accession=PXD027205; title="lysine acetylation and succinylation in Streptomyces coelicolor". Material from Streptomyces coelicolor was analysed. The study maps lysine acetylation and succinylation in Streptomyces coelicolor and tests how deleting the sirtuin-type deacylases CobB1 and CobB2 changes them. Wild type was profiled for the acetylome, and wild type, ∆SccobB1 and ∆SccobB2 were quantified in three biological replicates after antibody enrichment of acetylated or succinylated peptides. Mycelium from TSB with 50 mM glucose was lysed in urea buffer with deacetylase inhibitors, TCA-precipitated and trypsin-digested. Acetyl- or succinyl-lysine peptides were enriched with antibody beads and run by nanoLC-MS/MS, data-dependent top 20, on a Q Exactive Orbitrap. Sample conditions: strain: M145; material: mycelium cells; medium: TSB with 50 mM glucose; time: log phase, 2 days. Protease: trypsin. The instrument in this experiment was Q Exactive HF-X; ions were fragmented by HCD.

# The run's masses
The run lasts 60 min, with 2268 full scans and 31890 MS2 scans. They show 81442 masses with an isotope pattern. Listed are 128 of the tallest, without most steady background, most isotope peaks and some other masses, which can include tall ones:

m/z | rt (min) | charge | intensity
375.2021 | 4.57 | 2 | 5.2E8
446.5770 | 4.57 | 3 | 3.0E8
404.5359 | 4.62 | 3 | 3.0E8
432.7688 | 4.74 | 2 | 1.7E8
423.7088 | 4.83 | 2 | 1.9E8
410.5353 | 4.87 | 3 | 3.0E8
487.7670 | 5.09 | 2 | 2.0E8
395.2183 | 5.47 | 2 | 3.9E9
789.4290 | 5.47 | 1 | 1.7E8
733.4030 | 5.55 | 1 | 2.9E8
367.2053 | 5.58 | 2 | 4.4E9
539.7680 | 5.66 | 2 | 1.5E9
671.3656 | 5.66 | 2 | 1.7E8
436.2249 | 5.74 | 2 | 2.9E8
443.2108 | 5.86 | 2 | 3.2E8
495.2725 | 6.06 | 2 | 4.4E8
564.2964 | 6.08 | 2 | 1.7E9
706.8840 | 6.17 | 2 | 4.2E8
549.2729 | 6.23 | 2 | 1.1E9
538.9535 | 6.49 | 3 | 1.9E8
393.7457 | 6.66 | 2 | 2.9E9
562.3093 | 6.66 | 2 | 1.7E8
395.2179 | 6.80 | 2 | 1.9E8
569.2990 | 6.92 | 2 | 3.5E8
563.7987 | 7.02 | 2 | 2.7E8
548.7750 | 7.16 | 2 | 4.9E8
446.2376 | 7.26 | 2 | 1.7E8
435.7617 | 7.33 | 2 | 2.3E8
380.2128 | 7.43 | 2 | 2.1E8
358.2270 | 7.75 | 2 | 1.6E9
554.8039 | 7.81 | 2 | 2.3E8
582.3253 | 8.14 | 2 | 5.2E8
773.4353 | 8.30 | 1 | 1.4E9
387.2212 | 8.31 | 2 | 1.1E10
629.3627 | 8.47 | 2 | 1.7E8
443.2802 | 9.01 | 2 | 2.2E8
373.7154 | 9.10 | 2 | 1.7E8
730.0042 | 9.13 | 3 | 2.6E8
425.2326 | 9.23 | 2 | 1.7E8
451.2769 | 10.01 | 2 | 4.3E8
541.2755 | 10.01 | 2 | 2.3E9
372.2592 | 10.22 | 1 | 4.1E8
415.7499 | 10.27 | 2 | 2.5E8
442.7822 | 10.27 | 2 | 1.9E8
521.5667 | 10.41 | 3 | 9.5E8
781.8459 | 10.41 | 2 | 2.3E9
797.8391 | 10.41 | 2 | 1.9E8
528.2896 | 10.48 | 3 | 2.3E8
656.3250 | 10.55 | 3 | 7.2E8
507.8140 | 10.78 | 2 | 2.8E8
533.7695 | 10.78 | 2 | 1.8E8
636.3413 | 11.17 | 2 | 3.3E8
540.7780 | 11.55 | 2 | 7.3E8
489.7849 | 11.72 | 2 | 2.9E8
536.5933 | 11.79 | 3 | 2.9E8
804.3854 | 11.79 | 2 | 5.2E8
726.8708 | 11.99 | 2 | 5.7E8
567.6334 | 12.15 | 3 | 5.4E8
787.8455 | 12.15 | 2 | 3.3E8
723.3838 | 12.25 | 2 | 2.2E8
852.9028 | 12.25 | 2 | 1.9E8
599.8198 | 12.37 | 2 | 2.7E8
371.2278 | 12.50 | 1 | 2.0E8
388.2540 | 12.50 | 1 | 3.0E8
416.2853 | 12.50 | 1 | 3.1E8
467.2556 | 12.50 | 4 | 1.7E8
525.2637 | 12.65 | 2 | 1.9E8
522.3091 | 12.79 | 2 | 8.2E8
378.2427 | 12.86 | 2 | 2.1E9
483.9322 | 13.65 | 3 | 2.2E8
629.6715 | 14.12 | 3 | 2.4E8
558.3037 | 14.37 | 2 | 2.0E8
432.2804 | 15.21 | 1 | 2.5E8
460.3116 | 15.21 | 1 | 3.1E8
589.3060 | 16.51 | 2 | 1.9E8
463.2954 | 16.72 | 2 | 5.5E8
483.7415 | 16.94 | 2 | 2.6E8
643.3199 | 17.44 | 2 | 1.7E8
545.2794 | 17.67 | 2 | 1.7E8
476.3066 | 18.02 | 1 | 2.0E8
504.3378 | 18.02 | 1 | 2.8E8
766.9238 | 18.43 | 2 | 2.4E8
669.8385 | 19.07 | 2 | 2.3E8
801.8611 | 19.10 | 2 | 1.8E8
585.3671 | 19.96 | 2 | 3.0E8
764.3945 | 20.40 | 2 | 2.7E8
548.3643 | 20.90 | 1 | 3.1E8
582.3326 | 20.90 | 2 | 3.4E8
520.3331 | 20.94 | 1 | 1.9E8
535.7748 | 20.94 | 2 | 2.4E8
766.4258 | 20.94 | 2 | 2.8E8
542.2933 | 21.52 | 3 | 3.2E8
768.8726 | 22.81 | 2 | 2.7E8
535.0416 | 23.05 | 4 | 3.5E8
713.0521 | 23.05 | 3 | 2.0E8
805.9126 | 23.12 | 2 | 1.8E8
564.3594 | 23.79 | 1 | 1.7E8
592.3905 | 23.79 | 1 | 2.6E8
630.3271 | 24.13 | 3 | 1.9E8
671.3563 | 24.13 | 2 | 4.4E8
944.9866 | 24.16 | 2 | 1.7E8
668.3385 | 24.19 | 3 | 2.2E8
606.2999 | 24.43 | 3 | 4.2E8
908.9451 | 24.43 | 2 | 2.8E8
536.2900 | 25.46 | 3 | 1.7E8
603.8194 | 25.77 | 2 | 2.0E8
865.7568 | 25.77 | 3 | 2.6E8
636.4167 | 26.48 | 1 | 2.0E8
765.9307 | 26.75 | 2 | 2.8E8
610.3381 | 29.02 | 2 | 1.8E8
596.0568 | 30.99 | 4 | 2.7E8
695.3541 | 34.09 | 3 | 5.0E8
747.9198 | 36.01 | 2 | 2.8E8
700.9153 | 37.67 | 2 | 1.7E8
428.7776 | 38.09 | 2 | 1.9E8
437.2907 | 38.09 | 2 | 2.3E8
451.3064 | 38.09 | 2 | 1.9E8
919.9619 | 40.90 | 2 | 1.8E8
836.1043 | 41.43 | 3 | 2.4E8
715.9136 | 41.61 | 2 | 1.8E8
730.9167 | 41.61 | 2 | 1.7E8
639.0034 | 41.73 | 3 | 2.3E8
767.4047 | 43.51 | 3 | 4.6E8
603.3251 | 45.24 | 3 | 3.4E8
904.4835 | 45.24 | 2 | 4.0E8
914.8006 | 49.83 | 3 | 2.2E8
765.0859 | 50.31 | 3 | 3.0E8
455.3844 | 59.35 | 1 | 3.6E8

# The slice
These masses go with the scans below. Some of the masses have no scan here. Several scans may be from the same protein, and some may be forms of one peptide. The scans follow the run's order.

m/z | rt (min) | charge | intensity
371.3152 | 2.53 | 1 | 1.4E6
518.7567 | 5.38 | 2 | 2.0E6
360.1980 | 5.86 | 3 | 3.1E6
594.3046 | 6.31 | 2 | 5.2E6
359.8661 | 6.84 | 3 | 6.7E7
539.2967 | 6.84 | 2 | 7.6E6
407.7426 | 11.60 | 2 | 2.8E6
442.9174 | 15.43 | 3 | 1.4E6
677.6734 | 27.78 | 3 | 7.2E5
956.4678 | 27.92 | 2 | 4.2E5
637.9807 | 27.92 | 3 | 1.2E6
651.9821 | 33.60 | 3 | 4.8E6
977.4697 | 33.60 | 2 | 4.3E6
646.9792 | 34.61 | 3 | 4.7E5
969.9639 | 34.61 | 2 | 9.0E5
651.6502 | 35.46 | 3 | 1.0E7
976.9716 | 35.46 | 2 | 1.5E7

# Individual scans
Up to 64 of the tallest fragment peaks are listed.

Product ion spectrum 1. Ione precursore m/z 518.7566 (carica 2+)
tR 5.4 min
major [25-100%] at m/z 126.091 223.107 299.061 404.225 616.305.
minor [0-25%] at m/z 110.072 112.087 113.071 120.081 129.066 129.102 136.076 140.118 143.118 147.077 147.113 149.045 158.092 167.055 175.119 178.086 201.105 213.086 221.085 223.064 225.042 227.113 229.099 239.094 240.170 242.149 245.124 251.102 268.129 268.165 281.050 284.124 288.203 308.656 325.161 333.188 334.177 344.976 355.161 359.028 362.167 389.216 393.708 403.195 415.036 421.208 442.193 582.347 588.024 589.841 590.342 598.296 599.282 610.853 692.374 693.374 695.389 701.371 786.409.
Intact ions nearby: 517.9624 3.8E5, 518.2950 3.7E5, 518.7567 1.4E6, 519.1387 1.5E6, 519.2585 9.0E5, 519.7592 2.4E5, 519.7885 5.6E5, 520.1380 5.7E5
What it could be:
1. SYK[+42.0106]PDAASR (confident)
Protein: ATP synthase subunit alpha (atpA, Q9K4D5)
Peak assignments:
imm(K(ac)-17): 126.09
y6: 616.31
a2: 223.11
y4: 404.23
b3: 421.21
y7: 786.41
y7(2+): 393.71
imm(K(ac)): 143.12
y1: 175.12
b2: 251.10
imm(Y): 136.08
y6(2+): 308.66
y6-17: 599.28
y2-17: 245.12
b3-18: 403.20
int PDA: 284.12
y6-18: 598.30
int PDAA: 355.16
int K[+42.0106]P: 268.17
y3: 333.19
imm(R-17): 112.09
y1-17: 158.09
int PD: 213.09
int YK[+42.0106]: 334.18
int K[+42.0106]P-28: 240.17
int PDAAS: 442.19

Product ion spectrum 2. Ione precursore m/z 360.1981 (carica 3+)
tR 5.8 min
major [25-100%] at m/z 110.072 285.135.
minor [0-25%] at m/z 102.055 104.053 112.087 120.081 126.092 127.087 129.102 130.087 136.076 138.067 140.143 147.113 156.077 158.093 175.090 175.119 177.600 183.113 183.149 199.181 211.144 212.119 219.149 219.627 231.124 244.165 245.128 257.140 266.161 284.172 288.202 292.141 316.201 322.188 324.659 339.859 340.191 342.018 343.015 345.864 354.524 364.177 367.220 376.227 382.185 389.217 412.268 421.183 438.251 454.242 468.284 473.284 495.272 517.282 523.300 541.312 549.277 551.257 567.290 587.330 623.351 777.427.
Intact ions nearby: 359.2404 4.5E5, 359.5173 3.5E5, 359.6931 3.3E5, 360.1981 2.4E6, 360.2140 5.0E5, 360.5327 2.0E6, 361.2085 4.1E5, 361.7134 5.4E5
What it could be: unknown

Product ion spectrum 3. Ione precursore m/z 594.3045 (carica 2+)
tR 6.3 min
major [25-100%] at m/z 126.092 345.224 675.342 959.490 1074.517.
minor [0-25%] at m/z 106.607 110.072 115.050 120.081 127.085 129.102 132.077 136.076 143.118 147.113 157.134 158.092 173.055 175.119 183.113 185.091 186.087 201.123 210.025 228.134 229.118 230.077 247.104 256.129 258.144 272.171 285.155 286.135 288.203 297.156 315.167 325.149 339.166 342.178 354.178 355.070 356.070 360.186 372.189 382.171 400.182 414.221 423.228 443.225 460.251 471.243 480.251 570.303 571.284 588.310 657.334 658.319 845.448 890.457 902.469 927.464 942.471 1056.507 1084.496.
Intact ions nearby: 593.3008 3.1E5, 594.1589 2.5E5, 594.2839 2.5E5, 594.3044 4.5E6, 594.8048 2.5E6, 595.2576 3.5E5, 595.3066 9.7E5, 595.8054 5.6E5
What it could be:
1. LDGGK[+42.0106]SQDGLR (confident)
Protein: Thioredoxin domain-containing protein (SCO1544, Q9L265)
Peak assignments:
y6: 675.34
imm(K(ac)-17): 126.09
y9: 959.49
y3: 345.22
y10: 1074.52
y5: 588.31
a2: 201.12
b2: 229.12
y1: 175.12
int GGK[+42.0106]: 285.16
y4: 460.25
y7: 845.45
y8: 902.47
int DGGK[+42.0106]: 400.18
y7(2+): 423.23
y6-17: 658.32
y10-18: 1056.51
int GK[+42.0106]: 228.13
y5-17: 571.28
imm(K(ac)): 143.12
y6-18: 657.33
b4-18: 325.15
int GK[+42.0106]S-18: 297.16
int DGG: 230.08
y9-18(2+): 471.24
int GGK[+42.0106]S: 372.19
a3: 258.14
y1-17: 158.09
int DG: 173.06
y2: 288.20
y9-17: 942.47
int GG: 115.05
y7-18(2+): 414.22
y9(2+): 480.25
y4-17: 443.23
y5-18: 570.30
int GK[+42.0106]S: 315.17

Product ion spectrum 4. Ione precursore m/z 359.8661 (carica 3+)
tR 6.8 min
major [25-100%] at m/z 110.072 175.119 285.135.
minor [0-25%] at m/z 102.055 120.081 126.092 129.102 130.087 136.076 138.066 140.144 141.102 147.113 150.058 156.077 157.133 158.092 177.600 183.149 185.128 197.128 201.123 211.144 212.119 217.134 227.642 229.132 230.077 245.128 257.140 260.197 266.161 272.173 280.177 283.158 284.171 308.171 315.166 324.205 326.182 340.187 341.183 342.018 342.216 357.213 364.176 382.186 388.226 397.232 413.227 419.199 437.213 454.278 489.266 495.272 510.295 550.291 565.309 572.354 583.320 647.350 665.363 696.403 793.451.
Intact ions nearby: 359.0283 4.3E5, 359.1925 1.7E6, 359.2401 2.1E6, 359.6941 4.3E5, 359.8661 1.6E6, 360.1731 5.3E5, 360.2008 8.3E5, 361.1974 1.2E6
What it could be:
1. HFPLEK[+42.0106]HK (confident)
Protein: Thioredoxin domain-containing protein (SCO1544, Q9L265)
Peak assignments:
imm(H): 110.07
b2: 285.14
a2: 257.14
imm(F): 120.08
imm(K(ac)-17): 126.09
y2: 284.17
imm(E): 102.06
y4: 583.32
y3: 454.28
int K[+42.0106]H: 308.17
y4-18: 565.31
y1: 147.11
y2-18: 266.16
y6(2+): 397.23
y1-18: 129.10
y1-17: 130.09
y5: 696.40
int EK[+42.0106]H: 437.21
b4: 495.27
int PL-28: 183.15
y3(2+): 227.64
b3-18: 364.18
b3: 382.19
int PL: 211.14
y4-18(2+): 283.16
y6-18(2+): 388.23
int K[+42.0106]H-28: 280.18
int PLEK[+42.0106]: 510.30
y6: 793.45
int PLE: 340.19
int PLEK[+42.0106]H: 647.35
int FP-28: 217.13
int FP: 245.13

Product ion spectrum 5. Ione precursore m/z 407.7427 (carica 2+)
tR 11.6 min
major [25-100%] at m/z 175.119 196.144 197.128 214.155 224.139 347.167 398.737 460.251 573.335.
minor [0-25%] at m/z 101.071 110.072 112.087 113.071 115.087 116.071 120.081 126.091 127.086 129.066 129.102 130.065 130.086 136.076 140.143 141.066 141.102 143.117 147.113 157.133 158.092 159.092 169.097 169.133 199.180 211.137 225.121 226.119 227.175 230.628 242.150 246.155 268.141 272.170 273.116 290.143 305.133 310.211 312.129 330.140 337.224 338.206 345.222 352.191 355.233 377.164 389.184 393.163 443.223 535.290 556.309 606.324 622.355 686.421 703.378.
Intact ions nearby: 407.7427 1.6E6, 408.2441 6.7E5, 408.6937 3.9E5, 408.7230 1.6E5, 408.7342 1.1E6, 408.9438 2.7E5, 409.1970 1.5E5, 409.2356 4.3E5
What it could be:
1. QLIIGDR (probable)
Protein: ATP synthase subunit alpha (atpA, Q9K4D5)
Peak assignments:
y4: 460.25
y5: 573.34
y3: 347.17
y1: 175.12
b2-18: 224.14
parent-18(2+): 398.74
a2: 214.16
int LI-28: 199.18
y3-17: 330.14
b2: 242.15
y6: 686.42
y1-17: 158.09
b3-18: 337.22
a1: 101.07
y4-17: 443.22
imm(R-17): 112.09
int LI: 227.18
b2-17: 225.12
b3-17: 338.21
b3: 355.23
y2-17: 273.12
y2: 290.14
y4(2+): 230.63
y5-17: 556.31
b6-18: 622.36

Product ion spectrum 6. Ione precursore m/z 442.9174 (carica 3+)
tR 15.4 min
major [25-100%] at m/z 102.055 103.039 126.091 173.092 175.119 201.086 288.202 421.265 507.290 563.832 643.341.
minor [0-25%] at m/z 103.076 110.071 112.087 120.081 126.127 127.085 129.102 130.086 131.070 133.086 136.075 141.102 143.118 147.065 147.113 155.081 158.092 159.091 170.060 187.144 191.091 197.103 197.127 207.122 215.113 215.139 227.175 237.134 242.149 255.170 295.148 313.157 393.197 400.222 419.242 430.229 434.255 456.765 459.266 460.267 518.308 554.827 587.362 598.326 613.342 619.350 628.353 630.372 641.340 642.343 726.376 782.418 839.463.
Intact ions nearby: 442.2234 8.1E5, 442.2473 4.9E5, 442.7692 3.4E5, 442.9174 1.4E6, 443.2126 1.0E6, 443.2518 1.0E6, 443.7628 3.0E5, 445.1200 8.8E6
What it could be:
1. AELTIRPEEIR (confident)
Protein: ATP synthase subunit alpha (atpA, Q9K4D5)
Peak assignments:
y9(2+): 563.83
a2: 173.09
y8(2+): 507.29
y2: 288.20
y1: 175.12
b2: 201.09
imm(E): 102.06
y5: 643.34
y10(2+): 628.35
y7(2+): 456.77
y9-18(2+): 554.83
y10-18(2+): 619.35
y6-17: 782.42
y1-17: 158.09
imm(R-17): 112.09
y6(2+): 400.22

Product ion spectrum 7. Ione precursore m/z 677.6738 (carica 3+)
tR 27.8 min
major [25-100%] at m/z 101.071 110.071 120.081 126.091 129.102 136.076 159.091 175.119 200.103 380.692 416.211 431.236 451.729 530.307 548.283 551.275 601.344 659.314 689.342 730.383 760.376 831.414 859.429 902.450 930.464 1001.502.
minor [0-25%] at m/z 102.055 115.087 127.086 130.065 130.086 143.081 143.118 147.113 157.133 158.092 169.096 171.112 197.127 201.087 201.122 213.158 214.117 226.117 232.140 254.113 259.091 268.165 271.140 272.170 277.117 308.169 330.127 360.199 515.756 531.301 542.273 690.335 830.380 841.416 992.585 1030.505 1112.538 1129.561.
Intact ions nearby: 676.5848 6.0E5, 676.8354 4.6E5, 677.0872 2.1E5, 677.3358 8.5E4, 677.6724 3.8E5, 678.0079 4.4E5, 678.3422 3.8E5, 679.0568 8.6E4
What it could be:
1. HK[+42.0106]YAFAAAQAAEEAVAQGR (confident)
Protein: Thioredoxin domain-containing protein (SCO1544, Q9L265)
Peak assignments:
b7: 831.41
imm(K(ac)-17): 126.09
b6: 760.38
y4: 431.24
y9: 930.46
y1: 175.12
imm(F): 120.08
imm(H): 110.07
y7: 730.38
y8: 859.43
b7(2+): 416.21
y6: 601.34
y5: 530.31
b8(2+): 451.73
int AQ: 200.10
b8: 902.45
y10: 1001.50
b10(2+): 551.28
b6(2+): 380.69
imm(Y): 136.08
imm(Q): 101.07
b5: 689.34
y2: 232.14
y3: 360.20
int AA-28: 115.09
b4: 542.27
int AA: 143.08
int AE: 201.09
int AAQ: 271.14
b2: 308.17
imm(K(ac)): 143.12
b9(2+): 515.76
int AEE: 330.13
y1-17: 158.09
y11-17: 1112.54
int AAA: 214.12
b9: 1030.51
int EE: 259.09
imm(E): 102.06
y8-18: 841.42
int AV: 171.11
y11: 1129.56

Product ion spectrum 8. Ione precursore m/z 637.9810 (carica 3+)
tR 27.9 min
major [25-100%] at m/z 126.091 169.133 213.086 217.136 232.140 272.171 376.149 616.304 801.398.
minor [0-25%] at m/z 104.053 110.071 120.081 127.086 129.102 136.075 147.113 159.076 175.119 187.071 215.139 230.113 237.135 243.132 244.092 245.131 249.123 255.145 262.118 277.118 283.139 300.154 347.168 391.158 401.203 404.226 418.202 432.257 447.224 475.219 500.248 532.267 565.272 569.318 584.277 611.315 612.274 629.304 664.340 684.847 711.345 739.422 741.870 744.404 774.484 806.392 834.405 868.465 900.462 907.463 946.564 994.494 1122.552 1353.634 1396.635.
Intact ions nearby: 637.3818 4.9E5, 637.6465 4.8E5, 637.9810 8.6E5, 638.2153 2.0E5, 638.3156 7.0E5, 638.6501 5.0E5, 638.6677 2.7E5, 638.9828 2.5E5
What it could be:
1. DALENFVQSYKPDAASR at M+1 (confident)
Protein: ATP synthase subunit alpha (atpA, Q9K4D5)
Peak assignments:
y6: 616.30
y1: 175.12
imm(F): 120.08
b2: 187.07
a2: 159.08
imm(Y): 136.08
y4: 404.23
y9: 994.49
int AAS: 230.11
y13(2+): 741.87
y14(2+): 806.39
y11(2+): 611.32
y10: 1122.55
b3: 300.15
y7: 744.40
int ENF: 391.16
y12(2+): 684.85
y8: 907.46

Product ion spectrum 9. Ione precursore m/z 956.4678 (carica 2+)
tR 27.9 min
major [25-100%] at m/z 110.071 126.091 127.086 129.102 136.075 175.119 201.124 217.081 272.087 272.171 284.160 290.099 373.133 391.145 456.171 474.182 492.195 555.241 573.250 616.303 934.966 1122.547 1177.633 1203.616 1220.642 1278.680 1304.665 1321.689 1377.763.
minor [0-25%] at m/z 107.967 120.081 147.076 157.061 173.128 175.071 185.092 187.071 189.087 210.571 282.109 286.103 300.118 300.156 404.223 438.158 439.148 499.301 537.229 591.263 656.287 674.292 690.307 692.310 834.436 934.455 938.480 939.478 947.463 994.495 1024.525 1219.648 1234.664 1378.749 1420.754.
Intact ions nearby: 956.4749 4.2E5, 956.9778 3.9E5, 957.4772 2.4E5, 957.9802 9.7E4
What it could be:
1. DALENFVQSYKPDAASR at M+1 (confident)
Protein: ATP synthase subunit alpha (atpA, Q9K4D5)
Peak assignments:
y11-18: 1203.62
y6: 616.30
y1: 175.12
y10: 1122.55
imm(Y): 136.08
y4: 404.22
y9: 994.50
imm(F): 120.08
b6: 690.31
b2: 187.07
parent-17(2+): 947.46
b3: 300.16

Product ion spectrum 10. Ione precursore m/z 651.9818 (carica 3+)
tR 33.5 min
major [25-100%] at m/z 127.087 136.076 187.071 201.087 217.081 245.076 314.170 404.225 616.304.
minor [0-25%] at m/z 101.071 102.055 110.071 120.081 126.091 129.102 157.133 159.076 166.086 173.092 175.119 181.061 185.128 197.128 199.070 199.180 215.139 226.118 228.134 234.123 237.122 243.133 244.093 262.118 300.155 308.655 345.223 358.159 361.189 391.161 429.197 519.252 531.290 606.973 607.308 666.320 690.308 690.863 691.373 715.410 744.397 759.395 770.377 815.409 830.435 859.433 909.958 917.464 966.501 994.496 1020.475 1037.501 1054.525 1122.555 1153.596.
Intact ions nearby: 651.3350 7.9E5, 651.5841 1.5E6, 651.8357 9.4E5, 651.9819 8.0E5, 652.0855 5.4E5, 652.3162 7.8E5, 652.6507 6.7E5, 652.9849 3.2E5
What it could be: no peptide assigned

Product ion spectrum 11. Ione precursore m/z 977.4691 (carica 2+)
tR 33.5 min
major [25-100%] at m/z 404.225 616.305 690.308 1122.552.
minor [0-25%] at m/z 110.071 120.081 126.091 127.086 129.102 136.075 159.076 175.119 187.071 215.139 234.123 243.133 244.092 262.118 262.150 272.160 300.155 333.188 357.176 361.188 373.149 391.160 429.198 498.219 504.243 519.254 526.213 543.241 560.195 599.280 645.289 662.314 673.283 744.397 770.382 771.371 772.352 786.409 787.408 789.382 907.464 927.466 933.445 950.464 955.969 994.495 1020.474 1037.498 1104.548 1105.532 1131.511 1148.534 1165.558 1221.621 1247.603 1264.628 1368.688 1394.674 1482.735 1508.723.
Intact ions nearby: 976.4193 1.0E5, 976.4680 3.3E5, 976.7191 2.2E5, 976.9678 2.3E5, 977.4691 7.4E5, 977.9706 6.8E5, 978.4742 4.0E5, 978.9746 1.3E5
Relative to scan 1, this peptide measures about 917.42 Da heavier. The peaks in common include that scan's y1, y3, y4 and y6.
What it could be:
1. DALENFVQSYK[+43.0058]PDAASR (probable)
Protein: ATP synthase subunit alpha (atpA, Q9K4D5)
Peak assignments:
y6: 616.31
y4: 404.23
b6: 690.31
y10-17: 1148.53
b3: 300.16
y9: 1037.50
y10: 1165.56
b2: 187.07
y9-17: 1020.47
y7: 787.41
b6-17: 673.28
y3: 333.19
y8: 950.46
int LE: 243.13
y11-17: 1247.60
b5-17: 526.21
y2: 262.15
y11: 1264.63
b4: 429.20
y7-17: 770.38
y1: 175.12
int NF: 262.12
int LEN: 357.18
int ENF: 391.16
b5: 543.24
imm(F): 120.08
y8-17: 933.45
b7: 789.38
b7-17: 772.35
int NFV: 361.19
int EN: 244.09
b7-18: 771.37
int ENF-18: 373.15
a3: 272.16
int LENF: 504.24
int NF-28: 234.12
imm(Y): 136.08
int LE-28: 215.14
y6-17: 599.28
a2: 159.08
a6: 662.31
y12-17: 1394.67
y5: 519.25
y13-17: 1508.72

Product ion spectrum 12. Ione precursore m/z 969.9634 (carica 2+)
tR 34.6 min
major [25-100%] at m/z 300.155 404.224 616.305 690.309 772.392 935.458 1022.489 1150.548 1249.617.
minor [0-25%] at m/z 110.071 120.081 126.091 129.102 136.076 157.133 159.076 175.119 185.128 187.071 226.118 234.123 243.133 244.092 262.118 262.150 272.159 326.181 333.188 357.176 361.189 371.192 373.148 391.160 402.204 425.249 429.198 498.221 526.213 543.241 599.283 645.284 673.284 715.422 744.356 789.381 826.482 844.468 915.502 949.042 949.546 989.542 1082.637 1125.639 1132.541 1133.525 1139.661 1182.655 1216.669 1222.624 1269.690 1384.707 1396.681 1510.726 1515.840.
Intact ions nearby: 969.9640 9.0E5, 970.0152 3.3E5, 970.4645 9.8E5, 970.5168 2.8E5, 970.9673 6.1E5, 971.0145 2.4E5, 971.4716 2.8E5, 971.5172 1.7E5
Relative to scan 11, the neutral mass is about 15.01 Da lighter. Recurring here: scan 11's b5, b6, b7, y1, y2, y3, y4 and y6. Moved by the same mass: scan 11's y7 to 772.39, y8 to 935.46, y9 to 1022.49, y10 to 1150.55, y11 to 1249.62.
What it could be:
1. DALENFVQSYK[+27.9949]PDAASR (probable)
Protein: ATP synthase subunit alpha (atpA, Q9K4D5)
Peak assignments:
y6: 616.31
y9: 1022.49
y10: 1150.55
y4: 404.22
y11: 1249.62
y7: 772.39
b3: 300.16
y8: 935.46
b6: 690.31
y10-17: 1133.53
b2: 187.07
y1: 175.12
int LE: 243.13
b6-17: 673.28
int AL: 185.13
y3: 333.19
y2: 262.15
b5-17: 526.21
y12: 1396.68
y13: 1510.73
b4: 429.20
y10-18: 1132.54
int LEN: 357.18
imm(F): 120.08
int NF: 262.12
b5: 543.24
int NFV: 361.19
int EN: 244.09
int ENF: 391.16
b7: 789.38
y6-17: 599.28
int AL-28: 157.13
a3: 272.16
int ENF-18: 373.15
imm(Y): 136.08
a2: 159.08
int NF-28: 234.12

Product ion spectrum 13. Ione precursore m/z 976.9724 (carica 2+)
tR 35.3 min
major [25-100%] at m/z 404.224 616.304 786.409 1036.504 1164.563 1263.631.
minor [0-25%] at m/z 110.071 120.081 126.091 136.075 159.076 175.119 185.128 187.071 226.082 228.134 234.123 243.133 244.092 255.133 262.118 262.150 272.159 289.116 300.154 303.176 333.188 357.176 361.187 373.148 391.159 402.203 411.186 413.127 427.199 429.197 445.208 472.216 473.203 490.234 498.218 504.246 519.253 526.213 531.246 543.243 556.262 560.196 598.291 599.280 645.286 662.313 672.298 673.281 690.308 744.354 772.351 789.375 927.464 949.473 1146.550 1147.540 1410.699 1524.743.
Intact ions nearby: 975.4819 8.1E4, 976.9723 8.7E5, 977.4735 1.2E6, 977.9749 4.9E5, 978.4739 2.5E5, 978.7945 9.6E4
Against scan 1, this peptide measures about 916.43 Da heavier. Shared peaks include that scan's y1, y3, y4, y6 and y7.
What it could be:
1. DALENFVQSYK[+42.0106]PDAASR (confident)
Protein: ATP synthase subunit alpha (atpA, Q9K4D5)
Peak assignments:
y6: 616.30
y10: 1164.56
y4: 404.22
y9: 1036.50
y7: 786.41
y11: 1263.63
b6: 690.31
y8: 949.47
b3: 300.15
b2: 187.07
y10-17: 1147.54
y3: 333.19
int LE: 243.13
b6-17: 673.28
y1: 175.12
b5-17: 526.21
y2: 262.15
b4: 429.20
y12: 1410.70
int LEN: 357.18
int NF: 262.12
y13: 1524.74
imm(K(ac)-17): 126.09
int ENF: 391.16
y10-18: 1146.55
imm(F): 120.08
b7-17: 772.35
int EN: 244.09
b5: 543.24
int NFV: 361.19
y6-17: 599.28
b7: 789.38
int NF-28: 234.12
y5: 519.25
a3: 272.16
a2: 159.08
int ENF-18: 373.15
int LENF: 504.25
imm(Y): 136.08
a6: 662.31
int AL: 185.13
b6-18: 672.30
int EN-18: 226.08
int VQ: 228.13
y6-18: 598.29
b4-18: 411.19

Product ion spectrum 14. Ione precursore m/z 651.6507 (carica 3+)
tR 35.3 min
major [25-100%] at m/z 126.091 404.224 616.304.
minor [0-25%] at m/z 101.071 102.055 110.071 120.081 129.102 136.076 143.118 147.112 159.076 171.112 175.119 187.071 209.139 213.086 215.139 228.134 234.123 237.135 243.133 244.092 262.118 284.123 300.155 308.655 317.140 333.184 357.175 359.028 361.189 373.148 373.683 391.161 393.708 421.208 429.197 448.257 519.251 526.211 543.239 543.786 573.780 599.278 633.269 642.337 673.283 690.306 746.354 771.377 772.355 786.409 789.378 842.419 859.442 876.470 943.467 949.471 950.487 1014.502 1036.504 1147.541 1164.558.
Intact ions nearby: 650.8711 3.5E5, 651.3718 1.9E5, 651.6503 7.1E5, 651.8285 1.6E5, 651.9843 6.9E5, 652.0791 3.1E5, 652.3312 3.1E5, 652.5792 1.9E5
Same neutral mass as scan 13, in a different charge state and at about the same time. Shared peaks include that scan's y3, y4, y5, y6, y7, y8, y9 and y10.
What it could be:
1. DALENFVQSYK[+42.0106]PDAASR (confident)
Protein: ATP synthase subunit alpha (atpA, Q9K4D5)
Peak assignments:
y6: 616.30
imm(K(ac)-17): 126.09
y4: 404.22
imm(Y): 136.08
imm(F): 120.08
y6(2+): 308.66
y7: 786.41
b2: 187.07
y9: 1036.50
a2: 159.08
y5: 519.25
imm(K(ac)): 143.12
b6: 690.31
y1: 175.12
b3: 300.16
y8: 949.47
y10: 1164.56
int VQ: 228.13
int LE: 243.13
y7(2+): 393.71
int EN: 244.09
int ENF: 391.16
b6-17: 673.28
int LEN: 357.18
imm(Q): 101.07
y10-18(2+): 573.78
int NF: 262.12
int NFV: 361.19
y6-17: 599.28
b7: 789.38
int NF-28: 234.12
b7-17: 772.36
b4: 429.20
y10-17: 1147.54
int SYK[+42.0106]: 421.21
b5-17: 526.21
int PD: 213.09
b5: 543.24
int PDA: 284.12
int LE-28: 215.14
y3: 333.18
imm(E): 102.06
int ENF-18: 373.15

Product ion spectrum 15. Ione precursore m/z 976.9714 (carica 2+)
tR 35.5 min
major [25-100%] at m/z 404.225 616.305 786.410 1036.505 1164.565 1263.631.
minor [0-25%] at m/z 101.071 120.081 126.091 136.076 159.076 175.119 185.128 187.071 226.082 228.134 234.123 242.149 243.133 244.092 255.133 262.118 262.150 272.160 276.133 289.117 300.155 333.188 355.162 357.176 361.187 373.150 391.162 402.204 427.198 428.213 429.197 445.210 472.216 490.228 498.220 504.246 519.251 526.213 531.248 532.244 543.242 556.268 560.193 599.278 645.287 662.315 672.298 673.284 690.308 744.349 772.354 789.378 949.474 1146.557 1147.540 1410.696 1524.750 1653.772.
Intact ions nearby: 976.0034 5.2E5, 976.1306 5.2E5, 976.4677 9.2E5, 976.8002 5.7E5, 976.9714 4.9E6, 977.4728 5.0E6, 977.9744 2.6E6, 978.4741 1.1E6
Same precursor as scan 13 and at about the same time. The peaks in common include that scan's y6, y7, y8, y9, y10, y11, y12 and y13.
What it could be:
1. DALENFVQSYK[+42.0106]PDAASR (confident)
Protein: ATP synthase subunit alpha (atpA, Q9K4D5)
Peak assignments:
y6: 616.31
y10: 1164.57
y9: 1036.51
y4: 404.23
y7: 786.41
y11: 1263.63
b6: 690.31
y8: 949.47
b3: 300.16
b2: 187.07
y10-17: 1147.54
y3: 333.19
y2: 262.15
y1: 175.12
int LE: 243.13
b5-17: 526.21
b6-17: 673.28
y12: 1410.70
b4: 429.20
int LEN: 357.18
int NF: 262.12
int EN: 244.09
y13: 1524.75
y10-18: 1146.56
imm(F): 120.08
b5: 543.24
imm(K(ac)-17): 126.09
b7-17: 772.35
imm(Y): 136.08
int ENF: 391.16
int NFV: 361.19
b7: 789.38
y6-17: 599.28
int NF-28: 234.12
int ENF-18: 373.15
a3: 272.16
y5: 519.25
a2: 159.08
int LENF: 504.25
b6-18: 672.30
int EN-18: 226.08
a6: 662.32
imm(Q): 101.07
int ENFV: 490.23
int AL: 185.13
int ALEN: 428.21
int VQ: 228.13
int PDAA: 355.16
y14: 1653.77

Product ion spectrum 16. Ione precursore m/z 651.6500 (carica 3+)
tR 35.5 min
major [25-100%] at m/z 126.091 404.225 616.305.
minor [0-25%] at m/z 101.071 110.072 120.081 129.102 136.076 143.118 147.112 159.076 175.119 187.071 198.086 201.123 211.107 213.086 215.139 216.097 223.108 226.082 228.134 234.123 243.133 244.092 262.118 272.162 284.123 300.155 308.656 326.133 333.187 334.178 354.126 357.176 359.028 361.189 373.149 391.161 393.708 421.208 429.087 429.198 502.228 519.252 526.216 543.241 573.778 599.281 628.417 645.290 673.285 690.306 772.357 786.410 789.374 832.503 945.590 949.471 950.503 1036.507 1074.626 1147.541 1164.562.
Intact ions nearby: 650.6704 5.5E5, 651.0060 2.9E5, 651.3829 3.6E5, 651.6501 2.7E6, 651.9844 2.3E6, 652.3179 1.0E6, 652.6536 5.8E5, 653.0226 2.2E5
Same neutral mass as scan 15, in a different charge state and at about the same time. Shared peaks include that scan's y3, y4, y5, y6, y7, y8, y9 and y10.
What it could be:
1. DALENFVQSYK[+42.0106]PDAASR (confident)
Protein: ATP synthase subunit alpha (atpA, Q9K4D5)
Peak assignments:
y6: 616.31
imm(K(ac)-17): 126.09
y4: 404.23
imm(Y): 136.08
y7: 786.41
b2: 187.07
y6(2+): 308.66
y9: 1036.51
a2: 159.08
b6: 690.31
imm(F): 120.08
y1: 175.12
y5: 519.25
int LEN: 357.18
b3: 300.16
int EN: 244.09
int VQ: 228.13
y8: 949.47
y10: 1164.56
int NFV: 361.19
int LE: 243.13
int NF: 262.12
y7(2+): 393.71
int ENF: 391.16
b6-17: 673.29
imm(Q): 101.07
int NF-28: 234.12
y3: 333.19
y10-18(2+): 573.78
b7: 789.37
int PD: 213.09
int PDA: 284.12
imm(K(ac)): 143.12
y6-17: 599.28
int LE-28: 215.14
b7-17: 772.36
int SYK[+42.0106]: 421.21
b4: 429.20
y10-17: 1147.54
int QS: 216.10
int YK[+42.0106]: 334.18
b5: 543.24
b5-17: 526.22
int ENF-18: 373.15
int EN-18: 226.08
a3: 272.16
int QS-18: 198.09
y5-17: 502.23

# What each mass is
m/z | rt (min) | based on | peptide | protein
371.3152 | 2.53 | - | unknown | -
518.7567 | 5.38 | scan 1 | SYK[+42.0106]PDAASR | atpA
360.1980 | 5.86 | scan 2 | unknown | -
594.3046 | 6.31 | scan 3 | LDGGK[+42.0106]SQDGLR | Thioredoxin domain-containing protein (Q9L265)
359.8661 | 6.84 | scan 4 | HFPLEK[+42.0106]HK | Thioredoxin domain-containing protein (Q9L265)
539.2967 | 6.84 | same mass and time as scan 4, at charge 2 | HFPLEK[+42.0106]HK | Thioredoxin domain-containing protein (Q9L265)
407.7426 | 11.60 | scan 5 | QLIIGDR | atpA
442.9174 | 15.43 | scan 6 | AELTIRPEEIR | atpA
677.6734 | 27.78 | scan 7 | HK[+42.0106]YAFAAAQAAEEAVAQGR | Thioredoxin domain-containing protein (Q9L265)
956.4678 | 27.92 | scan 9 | DALENFVQSYKPDAASR at M+1 | atpA
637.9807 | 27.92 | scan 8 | DALENFVQSYKPDAASR at M+1 | atpA
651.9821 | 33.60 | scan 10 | unknown | -
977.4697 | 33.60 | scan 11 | DALENFVQSYK[+43.0058]PDAASR | atpA
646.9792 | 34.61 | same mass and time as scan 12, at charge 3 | DALENFVQSYK[+27.9949]PDAASR | atpA
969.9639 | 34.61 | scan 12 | DALENFVQSYK[+27.9949]PDAASR | atpA
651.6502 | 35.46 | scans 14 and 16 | DALENFVQSYK[+42.0106]PDAASR | atpA
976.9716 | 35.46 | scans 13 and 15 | DALENFVQSYK[+42.0106]PDAASR | atpA

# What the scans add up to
- Scans 1, 5, 6, 8, 9, 11, 12, 13, 14, 15 and 16: 4 peptides of ATP synthase subunit alpha (atpA, Q9K4D5). These scans cover residues 2-29 and 169-175 of its 529 residues.
- Scans 3, 4 and 7: 3 peptides of Thioredoxin domain-containing protein (SCO1544, Q9L265). These scans cover residues 70-94 and 169-179 of its 195 residues.